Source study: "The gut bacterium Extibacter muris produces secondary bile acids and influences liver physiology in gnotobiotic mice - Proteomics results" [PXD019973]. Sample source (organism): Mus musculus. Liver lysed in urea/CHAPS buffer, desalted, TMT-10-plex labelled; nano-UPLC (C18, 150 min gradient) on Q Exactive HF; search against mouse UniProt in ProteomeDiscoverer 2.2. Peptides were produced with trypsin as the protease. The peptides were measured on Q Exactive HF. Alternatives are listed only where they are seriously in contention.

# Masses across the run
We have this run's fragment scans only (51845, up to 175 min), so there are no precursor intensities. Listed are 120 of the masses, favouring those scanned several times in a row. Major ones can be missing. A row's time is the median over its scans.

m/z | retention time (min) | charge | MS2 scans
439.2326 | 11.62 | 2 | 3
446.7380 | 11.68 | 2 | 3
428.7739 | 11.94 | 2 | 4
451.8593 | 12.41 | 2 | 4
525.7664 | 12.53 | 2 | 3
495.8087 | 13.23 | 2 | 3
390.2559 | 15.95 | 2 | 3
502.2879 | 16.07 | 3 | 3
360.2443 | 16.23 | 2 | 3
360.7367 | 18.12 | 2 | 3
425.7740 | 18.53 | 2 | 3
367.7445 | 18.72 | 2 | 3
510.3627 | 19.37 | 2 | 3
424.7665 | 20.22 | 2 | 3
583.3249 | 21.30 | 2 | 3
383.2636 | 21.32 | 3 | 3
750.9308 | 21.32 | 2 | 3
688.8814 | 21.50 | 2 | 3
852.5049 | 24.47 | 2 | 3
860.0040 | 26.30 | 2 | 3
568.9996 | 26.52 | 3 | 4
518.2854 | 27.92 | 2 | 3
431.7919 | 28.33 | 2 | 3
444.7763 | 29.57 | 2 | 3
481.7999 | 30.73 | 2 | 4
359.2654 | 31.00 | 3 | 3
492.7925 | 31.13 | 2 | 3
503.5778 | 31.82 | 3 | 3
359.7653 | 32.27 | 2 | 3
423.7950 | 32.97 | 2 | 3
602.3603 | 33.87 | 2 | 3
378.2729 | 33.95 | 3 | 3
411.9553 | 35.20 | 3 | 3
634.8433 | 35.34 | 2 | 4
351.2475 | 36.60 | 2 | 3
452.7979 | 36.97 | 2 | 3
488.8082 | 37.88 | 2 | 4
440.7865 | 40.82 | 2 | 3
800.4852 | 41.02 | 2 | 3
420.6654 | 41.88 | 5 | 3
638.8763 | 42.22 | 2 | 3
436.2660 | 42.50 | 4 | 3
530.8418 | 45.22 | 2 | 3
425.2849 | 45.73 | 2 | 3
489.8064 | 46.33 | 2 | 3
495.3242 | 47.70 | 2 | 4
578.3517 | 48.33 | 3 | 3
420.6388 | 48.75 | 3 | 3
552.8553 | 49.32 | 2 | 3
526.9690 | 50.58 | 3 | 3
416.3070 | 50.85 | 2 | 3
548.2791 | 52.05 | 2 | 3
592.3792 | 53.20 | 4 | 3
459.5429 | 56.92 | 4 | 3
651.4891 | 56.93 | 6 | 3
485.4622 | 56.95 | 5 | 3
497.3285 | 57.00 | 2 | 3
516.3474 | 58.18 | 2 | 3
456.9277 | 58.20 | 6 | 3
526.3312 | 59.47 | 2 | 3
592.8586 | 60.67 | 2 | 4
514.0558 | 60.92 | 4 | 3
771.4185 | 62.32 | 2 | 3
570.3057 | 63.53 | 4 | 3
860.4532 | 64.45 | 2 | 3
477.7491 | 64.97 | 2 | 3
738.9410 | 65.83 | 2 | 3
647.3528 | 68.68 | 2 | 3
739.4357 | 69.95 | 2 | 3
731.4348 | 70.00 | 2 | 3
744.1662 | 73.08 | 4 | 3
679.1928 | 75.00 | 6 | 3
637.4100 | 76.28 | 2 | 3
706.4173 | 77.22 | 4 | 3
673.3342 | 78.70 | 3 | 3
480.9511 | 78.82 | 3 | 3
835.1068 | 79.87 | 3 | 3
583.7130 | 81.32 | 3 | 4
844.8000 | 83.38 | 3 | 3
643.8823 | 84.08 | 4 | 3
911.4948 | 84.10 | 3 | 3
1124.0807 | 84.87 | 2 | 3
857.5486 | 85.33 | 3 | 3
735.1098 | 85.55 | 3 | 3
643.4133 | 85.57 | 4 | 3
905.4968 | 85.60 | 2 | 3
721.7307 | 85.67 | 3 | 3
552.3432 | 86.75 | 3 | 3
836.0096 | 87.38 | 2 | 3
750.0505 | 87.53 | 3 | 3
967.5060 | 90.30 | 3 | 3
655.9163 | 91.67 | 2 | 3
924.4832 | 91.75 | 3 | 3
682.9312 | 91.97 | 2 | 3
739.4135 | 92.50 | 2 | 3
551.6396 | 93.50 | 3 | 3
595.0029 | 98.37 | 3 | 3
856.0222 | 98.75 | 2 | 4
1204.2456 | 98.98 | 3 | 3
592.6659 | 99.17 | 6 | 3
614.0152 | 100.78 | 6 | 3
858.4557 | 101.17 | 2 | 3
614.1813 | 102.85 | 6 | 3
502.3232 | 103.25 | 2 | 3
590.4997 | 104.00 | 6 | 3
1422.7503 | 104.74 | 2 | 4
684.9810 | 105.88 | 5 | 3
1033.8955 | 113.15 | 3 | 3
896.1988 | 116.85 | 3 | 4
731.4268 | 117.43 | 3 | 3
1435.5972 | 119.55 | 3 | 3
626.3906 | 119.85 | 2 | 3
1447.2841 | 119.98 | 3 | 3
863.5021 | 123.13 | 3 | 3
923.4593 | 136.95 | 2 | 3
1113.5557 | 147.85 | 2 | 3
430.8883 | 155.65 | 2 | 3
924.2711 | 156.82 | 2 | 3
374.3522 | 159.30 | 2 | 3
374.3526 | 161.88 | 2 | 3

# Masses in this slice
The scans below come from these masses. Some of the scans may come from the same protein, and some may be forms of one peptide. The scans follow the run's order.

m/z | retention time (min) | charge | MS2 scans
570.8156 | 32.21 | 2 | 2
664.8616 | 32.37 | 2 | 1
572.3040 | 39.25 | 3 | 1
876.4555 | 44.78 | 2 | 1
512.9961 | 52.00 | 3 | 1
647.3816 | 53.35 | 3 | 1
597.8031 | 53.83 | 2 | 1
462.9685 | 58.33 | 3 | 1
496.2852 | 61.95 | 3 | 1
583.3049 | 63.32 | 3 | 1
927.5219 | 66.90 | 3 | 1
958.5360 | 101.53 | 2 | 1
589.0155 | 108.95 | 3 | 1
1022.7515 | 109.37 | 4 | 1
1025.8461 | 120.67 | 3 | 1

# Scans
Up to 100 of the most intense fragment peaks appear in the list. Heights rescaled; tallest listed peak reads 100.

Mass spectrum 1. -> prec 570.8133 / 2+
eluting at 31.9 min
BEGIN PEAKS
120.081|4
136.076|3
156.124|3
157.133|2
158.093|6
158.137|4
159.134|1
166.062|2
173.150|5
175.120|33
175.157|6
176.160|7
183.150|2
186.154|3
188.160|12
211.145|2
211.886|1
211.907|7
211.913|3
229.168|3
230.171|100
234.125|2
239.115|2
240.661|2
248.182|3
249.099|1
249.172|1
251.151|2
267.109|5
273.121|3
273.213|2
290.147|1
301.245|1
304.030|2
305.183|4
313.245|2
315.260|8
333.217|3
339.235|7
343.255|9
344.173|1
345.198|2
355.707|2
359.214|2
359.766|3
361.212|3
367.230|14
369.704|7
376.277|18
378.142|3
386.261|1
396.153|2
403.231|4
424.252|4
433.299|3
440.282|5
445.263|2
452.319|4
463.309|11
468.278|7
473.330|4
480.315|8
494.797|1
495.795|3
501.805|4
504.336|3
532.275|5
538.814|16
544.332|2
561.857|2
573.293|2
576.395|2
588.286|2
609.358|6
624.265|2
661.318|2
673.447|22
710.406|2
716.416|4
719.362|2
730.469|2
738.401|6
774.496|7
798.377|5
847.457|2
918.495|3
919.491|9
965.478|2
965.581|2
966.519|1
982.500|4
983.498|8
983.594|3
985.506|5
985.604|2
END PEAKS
Hits:
1. (tmt)-LHEEIDR | 99%
Marked peaks: whole tag (230.171), y1 (175.120), b1 (343.255), a1 (315.260), b2 (480.315), b4(2+) (369.704), b4 (738.401), y1-NH3 (158.093), b3 (609.358), y6 (798.377), y4 (532.275), y3 (403.231), a2 (452.319), y2-NH3 (273.121), internal HEE-H2O (378.142), internal HEE (396.153), y5 (661.318), a4 (710.406), y2 (290.147), b6 (966.519)

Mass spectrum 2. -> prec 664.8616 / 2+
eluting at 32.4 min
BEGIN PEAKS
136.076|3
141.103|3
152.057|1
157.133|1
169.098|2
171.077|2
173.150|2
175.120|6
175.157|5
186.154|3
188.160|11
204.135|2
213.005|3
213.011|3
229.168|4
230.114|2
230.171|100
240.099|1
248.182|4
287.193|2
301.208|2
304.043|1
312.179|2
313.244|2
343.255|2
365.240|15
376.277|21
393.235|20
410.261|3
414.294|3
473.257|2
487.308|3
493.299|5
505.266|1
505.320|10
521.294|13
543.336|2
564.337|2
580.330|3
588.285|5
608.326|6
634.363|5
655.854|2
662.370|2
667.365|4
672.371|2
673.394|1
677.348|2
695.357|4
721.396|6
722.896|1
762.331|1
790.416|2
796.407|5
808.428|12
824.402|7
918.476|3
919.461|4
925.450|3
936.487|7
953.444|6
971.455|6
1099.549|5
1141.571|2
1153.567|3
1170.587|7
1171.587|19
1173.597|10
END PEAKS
Hits:
1. (tmt)-YQSSEEK(tmt) | 99%
Marked peaks: whole tag (230.171), y1 (376.277), b1 (393.235), a1 (365.240), b2 (521.294), y5 (808.428), y2 (505.320), b5 (824.402), y6 (936.487), b3 (608.326), y4 (721.396), b6 (953.444), a2 (493.299), y3 (634.363), a5 (796.407), b4 (695.357), a4 (667.365), y6-NH3 (919.461), a3 (580.330), y2-H2O (487.308), a6 (925.450), y6-H2O (918.476), Y immonium (136.076), b4-H2O (677.348), precursor-H2O(2+) (655.854), y5-H2O (790.416)

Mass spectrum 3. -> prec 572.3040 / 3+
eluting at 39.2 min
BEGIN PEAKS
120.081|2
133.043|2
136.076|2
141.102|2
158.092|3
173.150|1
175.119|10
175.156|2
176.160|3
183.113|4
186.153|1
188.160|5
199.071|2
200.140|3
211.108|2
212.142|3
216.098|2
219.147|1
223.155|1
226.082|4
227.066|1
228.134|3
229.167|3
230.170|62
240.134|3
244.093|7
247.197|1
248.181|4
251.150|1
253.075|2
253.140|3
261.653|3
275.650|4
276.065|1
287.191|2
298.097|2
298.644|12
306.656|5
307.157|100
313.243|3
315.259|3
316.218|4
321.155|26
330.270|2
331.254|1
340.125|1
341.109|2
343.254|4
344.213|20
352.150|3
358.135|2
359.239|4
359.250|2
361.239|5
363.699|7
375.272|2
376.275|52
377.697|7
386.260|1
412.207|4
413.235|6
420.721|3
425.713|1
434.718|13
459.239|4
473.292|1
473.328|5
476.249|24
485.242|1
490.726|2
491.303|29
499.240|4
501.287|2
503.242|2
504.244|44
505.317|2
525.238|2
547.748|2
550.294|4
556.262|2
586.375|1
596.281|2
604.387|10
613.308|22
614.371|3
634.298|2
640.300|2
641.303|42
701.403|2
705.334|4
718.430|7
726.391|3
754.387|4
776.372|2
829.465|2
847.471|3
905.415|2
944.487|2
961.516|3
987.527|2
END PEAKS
Hits:
1. (tmt)-NC(cam)HLNENIDK(tmt) | 99%
Marked peaks: whole tag (230.170), y1 (376.275), b2 (504.244), b3 (641.303), y2 (491.303), b3(2+) (321.155), a2 (476.249), a3 (613.308), b1 (344.213), b5(2+) (434.718), y3 (604.387), b4(2+) (377.697), y4 (718.430), internal NE (244.093), b4 (754.387), internal NE-H2O (226.082), b6(2+) (499.240), a1 (316.218), y5 (847.471), y6 (961.516), a4 (726.391), internal LN (228.134), internal LN-CO (200.140), b6-NH3(2+) (490.726), internal NEN (358.135), y5-H2O (829.465), b7-NH3(2+) (547.748), b7(2+) (556.262), y4-NH3 (701.403), internal C(cam)H (298.097), internal NE-CO (216.098), y6-NH3 (944.487), C(cam) immonium (133.043), y1-NH3 (359.250), internal HL (251.150), y2-H2O (473.292), internal HL-CO (223.155), internal NEN-H2O (340.125), y3-H2O (586.375), b5-H2O(2+) (425.713)

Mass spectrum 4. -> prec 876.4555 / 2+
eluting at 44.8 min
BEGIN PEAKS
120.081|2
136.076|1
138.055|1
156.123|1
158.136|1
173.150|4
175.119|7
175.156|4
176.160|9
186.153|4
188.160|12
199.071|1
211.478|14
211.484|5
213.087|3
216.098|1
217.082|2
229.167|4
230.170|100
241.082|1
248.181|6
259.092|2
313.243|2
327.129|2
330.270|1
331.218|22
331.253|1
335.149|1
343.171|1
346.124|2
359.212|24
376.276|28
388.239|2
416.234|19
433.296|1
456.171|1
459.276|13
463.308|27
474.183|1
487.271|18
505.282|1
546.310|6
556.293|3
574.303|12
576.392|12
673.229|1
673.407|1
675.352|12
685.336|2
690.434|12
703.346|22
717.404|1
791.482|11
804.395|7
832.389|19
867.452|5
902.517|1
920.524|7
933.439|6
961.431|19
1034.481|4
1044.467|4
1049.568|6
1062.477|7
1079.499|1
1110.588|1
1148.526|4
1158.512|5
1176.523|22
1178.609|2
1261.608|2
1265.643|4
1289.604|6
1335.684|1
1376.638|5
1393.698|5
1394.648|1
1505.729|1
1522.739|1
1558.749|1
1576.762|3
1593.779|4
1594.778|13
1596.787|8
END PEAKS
Hits:
1. (tmt)-EGASEEETNLSK(tmt) | 99%
Marked peaks: whole tag (230.170), y1 (376.276), y2 (463.308), b1 (359.212), a1 (331.218), b9 (1176.523), b5 (703.346), b2 (416.234), b7 (961.431), b6 (832.389), b3 (487.271), a3 (459.276), y3 (576.392), y4 (690.434), b4 (574.303), a5 (675.352), y5 (791.482), b8 (1062.477), a6 (804.395), y6 (920.524), y7 (1049.568), b10 (1289.604), a7 (933.439), a4 (546.310), b9-H2O (1158.512), precursor-H2O(2+) (867.452), y11 (1393.698), b11 (1376.638), y9 (1265.643), a9 (1148.526), b8-H2O (1044.467), a8 (1034.481), b4-H2O (556.293), a10 (1261.608), internal SE (217.082), b5-H2O (685.336), internal EE (259.092), y8 (1178.609), internal SEE (346.124), a2 (388.239), y4-NH3 (673.407), y6-H2O (902.517), internal EETN (474.183), internal SE-H2O (199.071), internal EE-H2O (241.082), internal TN (216.098)

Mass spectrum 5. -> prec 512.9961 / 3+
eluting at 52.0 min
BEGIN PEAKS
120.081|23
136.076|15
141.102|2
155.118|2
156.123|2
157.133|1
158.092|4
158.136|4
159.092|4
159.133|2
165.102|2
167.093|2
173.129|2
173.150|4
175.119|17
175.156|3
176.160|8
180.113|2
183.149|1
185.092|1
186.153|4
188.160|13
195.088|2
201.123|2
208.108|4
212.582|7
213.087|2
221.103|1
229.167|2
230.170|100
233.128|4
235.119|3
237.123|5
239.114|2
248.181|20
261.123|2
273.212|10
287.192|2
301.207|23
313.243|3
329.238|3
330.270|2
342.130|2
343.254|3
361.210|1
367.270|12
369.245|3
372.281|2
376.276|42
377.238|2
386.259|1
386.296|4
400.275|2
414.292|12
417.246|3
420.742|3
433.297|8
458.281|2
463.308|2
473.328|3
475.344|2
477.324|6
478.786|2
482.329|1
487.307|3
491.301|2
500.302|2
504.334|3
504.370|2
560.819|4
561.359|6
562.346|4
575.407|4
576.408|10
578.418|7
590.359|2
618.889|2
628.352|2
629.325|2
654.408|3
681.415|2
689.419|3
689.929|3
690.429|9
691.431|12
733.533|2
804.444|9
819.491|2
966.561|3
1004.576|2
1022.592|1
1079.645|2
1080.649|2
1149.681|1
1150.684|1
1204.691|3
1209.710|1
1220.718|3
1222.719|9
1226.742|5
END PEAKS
Hits:
1. (tmt)-AIFQDK(tmt)K(tmt) | 99%
Marked peaks: whole tag (230.170), y1 (376.276), b1 (301.207), F immonium (120.081), b2 (414.292), y2(2+) (367.270), a1 (273.212), b5 (804.444), b3 (561.359), y5(2+) (562.346), a2 (386.296), b4 (689.419), y6(2+) (618.889), y2 (733.533)

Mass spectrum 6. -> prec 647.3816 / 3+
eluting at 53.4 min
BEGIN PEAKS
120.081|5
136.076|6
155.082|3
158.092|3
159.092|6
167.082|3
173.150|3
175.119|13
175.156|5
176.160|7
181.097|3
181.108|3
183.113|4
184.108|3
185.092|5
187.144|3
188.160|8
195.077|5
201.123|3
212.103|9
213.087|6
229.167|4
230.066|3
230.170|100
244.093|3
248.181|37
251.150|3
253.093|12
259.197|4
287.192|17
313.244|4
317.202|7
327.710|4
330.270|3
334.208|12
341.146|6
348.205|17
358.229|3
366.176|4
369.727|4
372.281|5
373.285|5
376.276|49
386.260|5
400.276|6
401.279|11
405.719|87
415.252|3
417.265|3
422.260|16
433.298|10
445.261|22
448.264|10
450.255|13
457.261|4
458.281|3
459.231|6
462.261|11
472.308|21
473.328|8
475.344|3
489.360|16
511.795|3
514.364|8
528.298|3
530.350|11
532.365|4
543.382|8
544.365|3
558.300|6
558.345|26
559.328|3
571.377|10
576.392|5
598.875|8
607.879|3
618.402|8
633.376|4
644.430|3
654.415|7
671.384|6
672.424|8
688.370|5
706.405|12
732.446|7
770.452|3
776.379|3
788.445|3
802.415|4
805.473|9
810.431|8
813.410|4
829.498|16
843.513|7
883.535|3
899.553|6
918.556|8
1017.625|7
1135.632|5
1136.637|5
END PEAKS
Hits:
1. K(tmt)NVTLNPDPNEIK(tmt) | 95%
Marked peaks: whole tag (230.170), y1 (376.276), b2 (472.308), y2 (489.360), y5 (829.498), b3 (571.377), a3 (543.382), b4 (672.424), y3 (618.402), y4 (732.446), b4-H2O (654.415), b6 (899.553), b4-H2O(2+) (327.710), a1 (330.270), y5(2+) (415.252), a4 (644.430)

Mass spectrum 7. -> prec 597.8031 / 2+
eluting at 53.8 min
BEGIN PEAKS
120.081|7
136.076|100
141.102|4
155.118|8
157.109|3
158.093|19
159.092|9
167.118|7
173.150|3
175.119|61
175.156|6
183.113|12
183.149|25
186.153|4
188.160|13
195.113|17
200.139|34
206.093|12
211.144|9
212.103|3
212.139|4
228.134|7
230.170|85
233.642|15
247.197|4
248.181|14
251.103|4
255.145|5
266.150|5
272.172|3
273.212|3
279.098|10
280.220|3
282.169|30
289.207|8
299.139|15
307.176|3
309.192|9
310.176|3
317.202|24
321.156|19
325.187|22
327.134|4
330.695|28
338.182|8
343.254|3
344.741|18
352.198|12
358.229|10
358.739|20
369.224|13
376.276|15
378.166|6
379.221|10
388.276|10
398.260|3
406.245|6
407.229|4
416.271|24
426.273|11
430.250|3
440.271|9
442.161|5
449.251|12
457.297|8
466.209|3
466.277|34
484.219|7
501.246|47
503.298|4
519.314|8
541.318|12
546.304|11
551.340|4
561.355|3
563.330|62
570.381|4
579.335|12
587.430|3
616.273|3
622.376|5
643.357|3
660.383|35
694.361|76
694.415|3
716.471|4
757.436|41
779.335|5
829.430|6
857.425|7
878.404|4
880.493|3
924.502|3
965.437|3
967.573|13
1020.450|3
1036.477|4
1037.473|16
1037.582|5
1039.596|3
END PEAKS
Hits:
1. (tmt)-SVYDYYR | 99%
Marked peaks: Y immonium (136.076), whole tag (230.170), b4 (694.361), y1 (175.119), y3 (501.246), b1 (317.202), b2 (416.271), y2-NH3 (321.156), y1-NH3 (158.093), b3 (579.335), a2 (388.276), a1 (289.207), y2 (338.182), y3-NH3 (484.219), b5 (857.425), a5 (829.430), internal VYD (378.166), internal YDY (442.161), y5 (779.335), a3 (551.340), y6 (878.404), b2-H2O (398.260), y4 (616.273), y1-H2O (157.109)

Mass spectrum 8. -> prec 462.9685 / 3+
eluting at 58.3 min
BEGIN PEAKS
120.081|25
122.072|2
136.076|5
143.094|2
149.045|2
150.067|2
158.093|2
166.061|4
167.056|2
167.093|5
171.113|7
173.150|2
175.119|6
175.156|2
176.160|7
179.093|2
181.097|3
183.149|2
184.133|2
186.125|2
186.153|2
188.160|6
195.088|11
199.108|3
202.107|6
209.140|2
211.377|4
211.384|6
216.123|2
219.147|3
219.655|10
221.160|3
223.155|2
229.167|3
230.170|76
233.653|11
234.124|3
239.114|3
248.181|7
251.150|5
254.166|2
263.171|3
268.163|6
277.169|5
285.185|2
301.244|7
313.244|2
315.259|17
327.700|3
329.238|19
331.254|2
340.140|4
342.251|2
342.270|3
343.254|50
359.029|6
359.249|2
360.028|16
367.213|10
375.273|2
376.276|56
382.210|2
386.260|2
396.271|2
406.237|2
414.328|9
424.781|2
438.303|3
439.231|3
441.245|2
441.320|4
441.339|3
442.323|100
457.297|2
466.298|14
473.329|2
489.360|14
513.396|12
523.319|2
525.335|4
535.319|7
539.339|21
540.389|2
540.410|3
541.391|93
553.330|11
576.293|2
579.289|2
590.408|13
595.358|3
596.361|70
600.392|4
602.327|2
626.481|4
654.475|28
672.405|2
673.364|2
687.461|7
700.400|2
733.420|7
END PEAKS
Hits:
1. (tmt)-IVVLHGYK(tmt) | 99%
Marked peaks: b2 (442.323), b3 (541.391), whole tag (230.170), y3 (596.361), y1 (376.276), b1 (343.254), b4 (654.475), y2 (539.339), a1 (315.259), a3 (513.396), internal HG (195.088), y4(2+) (367.213), a2 (414.328), y4 (733.420), Y immonium (136.076), internal LH (251.150), internal HG-CO (167.093), a4 (626.481), b5(2+) (396.271), y1-NH3 (359.249), precursor-NH3(3+) (457.297), b6(2+) (424.781), internal LH-CO (223.155)

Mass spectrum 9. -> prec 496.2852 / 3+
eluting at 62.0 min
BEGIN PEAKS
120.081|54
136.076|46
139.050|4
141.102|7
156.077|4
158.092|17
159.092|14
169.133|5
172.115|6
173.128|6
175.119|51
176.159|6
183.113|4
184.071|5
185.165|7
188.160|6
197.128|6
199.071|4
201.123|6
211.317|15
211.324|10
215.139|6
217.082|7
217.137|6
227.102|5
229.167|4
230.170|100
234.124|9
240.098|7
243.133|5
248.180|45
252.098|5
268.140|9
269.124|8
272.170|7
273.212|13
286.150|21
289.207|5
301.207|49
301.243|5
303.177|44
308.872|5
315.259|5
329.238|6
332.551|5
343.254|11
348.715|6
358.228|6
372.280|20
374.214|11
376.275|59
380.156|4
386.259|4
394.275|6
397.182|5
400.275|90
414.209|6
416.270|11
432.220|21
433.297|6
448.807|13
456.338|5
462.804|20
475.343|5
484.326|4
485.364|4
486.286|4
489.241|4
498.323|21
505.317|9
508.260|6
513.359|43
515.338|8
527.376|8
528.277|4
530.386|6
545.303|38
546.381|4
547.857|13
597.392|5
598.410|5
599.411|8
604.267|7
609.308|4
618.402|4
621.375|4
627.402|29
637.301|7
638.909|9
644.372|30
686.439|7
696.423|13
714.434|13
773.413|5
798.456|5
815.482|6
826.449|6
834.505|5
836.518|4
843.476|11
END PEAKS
Hits:
1. (tmt)-AVLNSEVLEQR | 99%
Marked peaks: whole tag (230.170), b2 (400.275), y1 (175.119), b1 (301.207), y2 (303.177), b3 (513.359), y4 (545.303), y5 (644.372), b4 (627.402), y2-NH3 (286.150), y3 (432.220), a2 (372.280), y1-NH3 (158.092), a1 (273.212), b5-H2O (696.423), b5 (714.434), b6 (843.476), a4 (599.411), a5 (686.439), y3-H2O (414.209), a6 (815.482), b6-NH3 (826.449), y6 (773.413), a3 (485.364), y4-NH3 (528.277)

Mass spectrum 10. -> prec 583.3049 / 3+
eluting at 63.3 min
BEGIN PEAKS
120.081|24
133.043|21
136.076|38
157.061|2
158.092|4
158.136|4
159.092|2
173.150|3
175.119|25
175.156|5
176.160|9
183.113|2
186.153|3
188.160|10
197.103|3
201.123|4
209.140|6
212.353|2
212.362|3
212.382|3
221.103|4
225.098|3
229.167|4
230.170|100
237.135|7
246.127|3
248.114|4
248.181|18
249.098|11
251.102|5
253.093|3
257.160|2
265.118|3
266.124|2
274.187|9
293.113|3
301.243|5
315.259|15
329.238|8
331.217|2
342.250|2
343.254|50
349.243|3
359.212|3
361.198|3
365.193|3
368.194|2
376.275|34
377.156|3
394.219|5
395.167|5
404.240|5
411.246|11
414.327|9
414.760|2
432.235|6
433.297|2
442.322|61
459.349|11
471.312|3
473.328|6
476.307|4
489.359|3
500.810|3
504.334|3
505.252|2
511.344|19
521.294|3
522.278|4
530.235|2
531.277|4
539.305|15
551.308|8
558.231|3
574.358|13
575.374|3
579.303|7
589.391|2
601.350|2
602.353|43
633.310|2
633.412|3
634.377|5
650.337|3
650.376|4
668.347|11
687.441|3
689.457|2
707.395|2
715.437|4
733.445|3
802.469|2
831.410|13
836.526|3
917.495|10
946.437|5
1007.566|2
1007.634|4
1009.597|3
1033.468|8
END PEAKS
Hits:
1. (tmt)-LVC(cam)ISDYEQHVR | 99%
Marked peaks: whole tag (230.170), b2 (442.322), b1 (343.254), b3 (602.353), Y immonium (136.076), y1 (175.119), C(cam) immonium (133.043), a1 (315.259), y4 (539.305), a3 (574.358), y6 (831.410), y5 (668.347), y3 (411.246), b6 (917.495), a2 (414.327), y2 (274.187), y8 (1033.468), internal HV (237.135), internal HV-CO (209.140), y3-NH3 (394.219), y7 (946.437), internal EQH (395.167), y1-NH3 (158.092), y4-NH3 (522.278), internal IS (201.123), b4 (715.437), internal EQH-H2O (377.156), internal QHV (365.193), a4 (687.441), y5-H2O (650.337), internal YE (293.113), internal YEQH (558.231), internal YE-CO (265.118), y4-H2O (521.294), internal QH (266.124), internal IS-H2O (183.113), y2-NH3 (257.160), b5 (802.469)

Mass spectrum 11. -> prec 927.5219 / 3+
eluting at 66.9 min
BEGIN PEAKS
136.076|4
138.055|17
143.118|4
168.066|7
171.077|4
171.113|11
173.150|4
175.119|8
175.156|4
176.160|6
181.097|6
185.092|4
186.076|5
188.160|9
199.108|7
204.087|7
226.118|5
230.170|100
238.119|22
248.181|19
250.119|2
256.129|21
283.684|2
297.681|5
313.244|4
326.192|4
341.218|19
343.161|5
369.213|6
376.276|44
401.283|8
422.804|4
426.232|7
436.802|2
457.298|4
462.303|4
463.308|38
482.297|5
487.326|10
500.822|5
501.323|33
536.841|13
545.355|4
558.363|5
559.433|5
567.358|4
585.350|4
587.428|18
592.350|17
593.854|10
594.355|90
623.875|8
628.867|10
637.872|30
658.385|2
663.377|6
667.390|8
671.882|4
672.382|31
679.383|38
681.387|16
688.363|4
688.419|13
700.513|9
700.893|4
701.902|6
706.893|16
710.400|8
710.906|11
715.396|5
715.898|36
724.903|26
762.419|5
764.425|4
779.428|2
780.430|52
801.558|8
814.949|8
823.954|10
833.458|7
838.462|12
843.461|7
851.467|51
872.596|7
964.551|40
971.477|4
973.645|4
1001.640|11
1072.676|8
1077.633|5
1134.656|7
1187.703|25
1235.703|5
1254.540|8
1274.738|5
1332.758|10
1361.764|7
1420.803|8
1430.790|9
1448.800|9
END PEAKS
Hits:
1. (tmt)-K(tmt)LTAEADSSSPTGILATSESK(tmt) | 99%
Marked peaks: whole tag (230.170), b7(2+) (594.355), y5 (780.430), y6 (851.467), y1 (376.276), y7 (964.551), y4 (679.383), y2 (463.308), b10-H2O(2+) (715.898), b5(2+) (501.323), b9-H2O(2+) (672.382), b8(2+) (637.872), b10(2+) (724.903), b7 (1187.703), internal PTG-H2O (238.119), internal PTG (256.129), b1 (587.428), y3 (592.350), b9(2+) (681.387), b6(2+) (536.841), internal GI (171.113), y12(2+)+i (710.906), b5 (1001.640), b12(2+) (823.954), b8-H2O(2+) (628.867), y11 (1332.758), b10 (1448.800), b2 (700.513), b10-H2O (1430.790), y12(2+) (710.400), b3 (801.558), b3(2+) (401.283), a10 (1420.803), b6 (1072.676), b12-H2O(2+) (814.949), internal PT (199.108), b4 (872.596), b13-H2O(2+) (843.461), y9 (1134.656), b9 (1361.764), y6-H2O (833.458), internal PTGI (369.213), internal PT-H2O (181.097), y5-H2O (762.419), y10 (1235.703), y8 (1077.633), b8 (1274.738), internal SPTG (343.161), a1 (559.433), internal PTGIL (482.297), internal SP (185.092), a5 (973.645), b11-H2O(2+) (764.425), internal GI-CO (143.118), b7-H2O(2+) (585.350), b4(2+) (436.802)

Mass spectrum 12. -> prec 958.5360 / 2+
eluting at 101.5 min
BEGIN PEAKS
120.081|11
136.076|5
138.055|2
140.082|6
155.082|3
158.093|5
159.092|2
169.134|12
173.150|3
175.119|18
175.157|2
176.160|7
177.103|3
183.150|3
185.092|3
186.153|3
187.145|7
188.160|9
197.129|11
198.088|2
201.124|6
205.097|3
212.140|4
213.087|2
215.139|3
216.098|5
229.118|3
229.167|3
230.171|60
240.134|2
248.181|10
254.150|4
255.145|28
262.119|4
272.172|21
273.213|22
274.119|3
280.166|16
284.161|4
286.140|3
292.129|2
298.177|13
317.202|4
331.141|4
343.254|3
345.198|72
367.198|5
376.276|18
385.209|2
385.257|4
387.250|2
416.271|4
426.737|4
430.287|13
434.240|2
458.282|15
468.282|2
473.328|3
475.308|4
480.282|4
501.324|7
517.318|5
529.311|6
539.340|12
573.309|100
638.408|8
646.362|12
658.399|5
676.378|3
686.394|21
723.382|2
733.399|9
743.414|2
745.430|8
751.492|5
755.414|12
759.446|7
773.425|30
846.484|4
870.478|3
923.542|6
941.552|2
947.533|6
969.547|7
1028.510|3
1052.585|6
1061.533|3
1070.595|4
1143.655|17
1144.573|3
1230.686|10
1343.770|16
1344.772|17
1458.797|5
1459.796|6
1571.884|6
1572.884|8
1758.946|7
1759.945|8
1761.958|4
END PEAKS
Hits:
1. (tmt)-DIDLSPVTIGFGSIPR | 99%
Marked peaks: b3 (573.309), b1 (345.198), whole tag (230.171), b5 (773.425), y2-NH3 (255.145), y2 (272.172), b4 (686.394), y1 (175.119), y11 (1143.655), y13+i (1344.772), y13 (1343.770), internal LSP-H2O (280.166), b2 (458.282), a2 (430.287), internal LSP (298.177), b5-H2O (755.414), internal PV-CO (169.134), F immonium (120.081), internal PV (197.129), y12 (1230.686), y7 (733.399), y15+i (1572.884), a5 (745.430), b7 (969.547), internal TI-CO (187.145), y14+i (1459.796), y15 (1571.884), b8-H2O (1052.585), y9 (947.533), internal LS (201.124), y5 (529.311), y1-NH3 (158.093), a4 (658.399), y14 (1458.797), y3 (385.257), b8 (1070.595), internal SPV (284.161), internal GFG (262.119), a1 (317.202), y8 (846.484), internal TI (215.139), internal GF (205.097), internal ID (229.118), y6 (676.378), internal FGS-H2O (274.119), b6 (870.478), internal SP (185.092), internal GF-CO (177.103), internal SPVT (385.209), internal PVTIG (468.282), internal FGS (292.129), a7 (941.552)

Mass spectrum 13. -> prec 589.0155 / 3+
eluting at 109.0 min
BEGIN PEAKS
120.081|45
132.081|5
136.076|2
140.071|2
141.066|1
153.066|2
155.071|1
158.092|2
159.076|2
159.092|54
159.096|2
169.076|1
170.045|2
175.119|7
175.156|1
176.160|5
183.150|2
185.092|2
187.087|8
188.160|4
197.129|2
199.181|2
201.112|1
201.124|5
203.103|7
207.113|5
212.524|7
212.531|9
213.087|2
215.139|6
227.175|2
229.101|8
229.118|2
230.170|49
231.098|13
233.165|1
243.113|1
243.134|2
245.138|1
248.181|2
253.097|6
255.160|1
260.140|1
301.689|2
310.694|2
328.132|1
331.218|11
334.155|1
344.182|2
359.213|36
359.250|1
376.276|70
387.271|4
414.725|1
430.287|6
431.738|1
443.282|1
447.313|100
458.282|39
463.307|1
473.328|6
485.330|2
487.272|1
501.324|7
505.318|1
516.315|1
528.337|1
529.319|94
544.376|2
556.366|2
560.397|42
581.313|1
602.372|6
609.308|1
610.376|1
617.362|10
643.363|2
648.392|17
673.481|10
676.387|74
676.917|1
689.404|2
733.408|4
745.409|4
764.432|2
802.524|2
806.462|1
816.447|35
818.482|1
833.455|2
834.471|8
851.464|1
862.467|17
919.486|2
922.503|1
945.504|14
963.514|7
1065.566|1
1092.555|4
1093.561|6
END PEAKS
Hits:
1. (tmt)-EVAFWTELLAK(tmt) | 99%
Marked peaks: y2 (447.313), b3 (529.319), b4 (676.387), y1 (376.276), W immonium (159.092), whole tag (230.170), F immonium (120.081), y3 (560.397), b2 (458.282), b1 (359.213), b5 (862.467), a4 (648.392), b6-H2O (945.504), internal TE (231.098), a1 (331.218), y4 (673.481), a5 (834.471), a3 (501.324), b6 (963.514), internal TE-CO (203.103), internal EL-CO (215.139), b7+i (1093.561), a2 (430.287), b7 (1092.555), internal LL-CO (199.181), internal TE-H2O (213.087), internal TEL (344.182), y5 (802.524), internal LL (227.175), internal EL (243.134), internal FW (334.155), y1-NH3 (359.250), y6-H2O(2+) (443.282)

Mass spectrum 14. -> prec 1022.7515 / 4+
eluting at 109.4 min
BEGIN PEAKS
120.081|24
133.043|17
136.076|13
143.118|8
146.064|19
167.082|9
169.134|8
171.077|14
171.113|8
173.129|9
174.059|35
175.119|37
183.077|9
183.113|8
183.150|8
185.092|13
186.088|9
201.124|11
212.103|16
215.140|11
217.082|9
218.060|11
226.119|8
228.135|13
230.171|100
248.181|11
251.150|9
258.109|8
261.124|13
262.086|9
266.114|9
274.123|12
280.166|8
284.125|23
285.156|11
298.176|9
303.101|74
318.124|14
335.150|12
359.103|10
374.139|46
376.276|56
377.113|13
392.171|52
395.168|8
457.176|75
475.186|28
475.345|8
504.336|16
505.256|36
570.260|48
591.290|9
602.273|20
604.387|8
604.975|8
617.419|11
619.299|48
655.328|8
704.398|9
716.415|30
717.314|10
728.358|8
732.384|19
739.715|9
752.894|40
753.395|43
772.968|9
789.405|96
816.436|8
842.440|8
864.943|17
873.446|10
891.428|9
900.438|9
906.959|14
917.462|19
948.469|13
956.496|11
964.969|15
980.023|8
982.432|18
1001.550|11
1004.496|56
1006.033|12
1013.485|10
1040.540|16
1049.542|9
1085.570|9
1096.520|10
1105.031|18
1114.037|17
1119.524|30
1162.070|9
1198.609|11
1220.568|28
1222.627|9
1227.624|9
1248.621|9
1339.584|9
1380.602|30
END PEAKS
Hits:
1. (ac)-MEATLEQHLEDTMK(tmt)NPSIVGVLC(cam)TDSQGLNLGC(cam)R | 99%
Marked peaks: whole tag (230.171), y7 (789.405), b4-H2O (457.176), b2 (303.101), y9 (1004.496), y3 (392.171), b5-H2O (570.260), y5 (619.299), b3 (374.139), y1 (175.119), y4 (505.256), b1 (174.059), y10 (1119.524), y12 (1380.602), y11 (1220.568), b4 (475.186), y5-NH3 (602.273), y6 (732.384), a1 (146.064), y8 (917.462), b17-H2O(2+) (1105.031), b8 (982.432), b17(2+) (1114.037), C(cam) immonium (133.043), internal NP (212.103), b14(2+) (964.969), y2-NH3 (318.124), internal PS (185.092), internal C(cam)TD (377.113), internal LN (228.135), y2 (335.150), internal LC(cam) (274.123), internal TL (215.140), internal SI (201.124), internal GLN (285.156), internal GC(cam) (218.060), b15-NH3(2+) (1013.485), internal C(cam)TD-H2O (359.103), b6 (717.314), internal DT (217.082), y8-NH3 (900.438), b20(2+) (1248.621), internal SI-CO (173.129), internal TMK(tmt)N (704.398), b11 (1339.584), b18-NH3(2+) (1162.070), internal HL (251.150), internal PSI (298.176), internal QG (186.088), internal PS-H2O (167.082), internal C(cam)T (262.086), internal SI-H2O (183.113), internal GL-CO (143.118), internal PSI-H2O (280.166), internal EQH (395.168), internal EQ (258.109), internal GL (171.113)

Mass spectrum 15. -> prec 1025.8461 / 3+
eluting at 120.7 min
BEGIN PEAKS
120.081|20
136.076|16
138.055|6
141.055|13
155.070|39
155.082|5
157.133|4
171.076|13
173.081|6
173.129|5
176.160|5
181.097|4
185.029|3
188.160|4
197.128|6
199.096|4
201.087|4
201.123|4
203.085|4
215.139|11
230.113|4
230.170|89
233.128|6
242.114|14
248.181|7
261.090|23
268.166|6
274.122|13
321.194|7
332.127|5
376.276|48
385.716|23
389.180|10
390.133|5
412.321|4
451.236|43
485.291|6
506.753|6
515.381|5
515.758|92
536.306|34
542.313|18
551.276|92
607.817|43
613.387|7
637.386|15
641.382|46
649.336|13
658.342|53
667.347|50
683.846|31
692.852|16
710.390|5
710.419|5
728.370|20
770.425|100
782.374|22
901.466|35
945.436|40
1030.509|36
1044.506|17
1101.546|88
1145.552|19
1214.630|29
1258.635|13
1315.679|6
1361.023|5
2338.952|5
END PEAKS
Hits:
1. (tmt)-GPTGVEMEALTSAAMAALTVYDMC(cam)K(tmt) | 99%
Marked peaks: b6 (770.425), whole tag (230.170), b9 (1101.546), y3 (667.347), y1 (376.276), b5 (641.382), y5 (945.436), b8 (1030.509), b7 (901.466), y2 (536.306), b10 (1214.630), internal EM (261.090), y4 (782.374), y7 (1145.552), b4 (542.313), y6 (1044.506), Y immonium (136.076), y8 (1258.635), y3-H2O (649.336), internal AAM (274.122), internal LT (215.139), a5 (613.387), internal LT-H2O (197.128), b11 (1315.679), b3 (485.291), internal EME (390.133), internal TV-CO (173.129), internal MEA (332.127), internal TV (201.123), internal SAA (230.113), internal EA (201.087), internal AM (203.085)

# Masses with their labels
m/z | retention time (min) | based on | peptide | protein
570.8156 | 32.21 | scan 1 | (tmt)-LHEEIDR | Cyp2e1
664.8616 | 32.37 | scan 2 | (tmt)-YQSSEEK(tmt) | Shtn1
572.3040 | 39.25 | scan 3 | (tmt)-NC(cam)HLNENIDK(tmt) | Idi1
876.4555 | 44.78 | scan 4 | (tmt)-EGASEEETNLSK(tmt) | Ces1c
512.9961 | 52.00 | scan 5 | (tmt)-AIFQDK(tmt)K(tmt) | Tst
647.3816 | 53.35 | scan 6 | K(tmt)NVTLNPDPNEIK(tmt) | Idi1
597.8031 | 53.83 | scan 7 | (tmt)-SVYDYYR | Hao1
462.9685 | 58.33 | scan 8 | (tmt)-IVVLHGYK(tmt) | Cyp2e1
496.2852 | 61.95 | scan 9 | (tmt)-AVLNSEVLEQR | Shtn1
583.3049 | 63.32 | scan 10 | (tmt)-LVC(cam)ISDYEQHVR | Hao1
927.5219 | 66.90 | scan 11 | (tmt)-K(tmt)LTAEADSSSPTGILATSESK(tmt) | Shtn1
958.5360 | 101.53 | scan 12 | (tmt)-DIDLSPVTIGFGSIPR | Cyp2e1
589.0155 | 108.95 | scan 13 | (tmt)-EVAFWTELLAK(tmt) | Ces1c (or a close relative)
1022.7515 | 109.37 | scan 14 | (ac)-MEATLEQHLEDTMK(tmt)NPSIVGVLC(cam)TDSQGLNLGC(cam)R | Lamtor5
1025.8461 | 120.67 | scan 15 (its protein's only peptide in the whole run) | (tmt)-GPTGVEMEALTSAAMAALTVYDMC(cam)K(tmt) | Mocs1 (rests on one peptide)

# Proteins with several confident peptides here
- Scans 1, 8 and 12: 3 peptides of Cytochrome P450 2E1 (Cyp2e1, Q05421). These scans cover residues 77-84, 325-331 and 468-483 of its 493 residues.
- Scans 2, 9 and 11: 3 peptides of Shootin-1 (Shtn1, Q8K2Q9). These scans cover residues 187-197, 324-330 and 485-505 of its 631 residues.
- Scans 3 and 6: 2 peptides of Isopentenyl-diphosphate Delta-isomerase 1 (Idi1, P58044). These scans cover residues 38-47 and 157-169 of its 227 residues.
- Scans 4 and 13: 2 peptides of Carboxylesterase 1C (Ces1c, P23953). These scans cover residues 470-481 and 530-540 of its 554 residues. 1 of the peptides could also come from a close relative.
- Scans 7 and 10: 2 peptides of 2-Hydroxyacid oxidase 1 (Hao1, Q9WU19). These scans cover residues 5-16 and 22-28 of its 370 residues.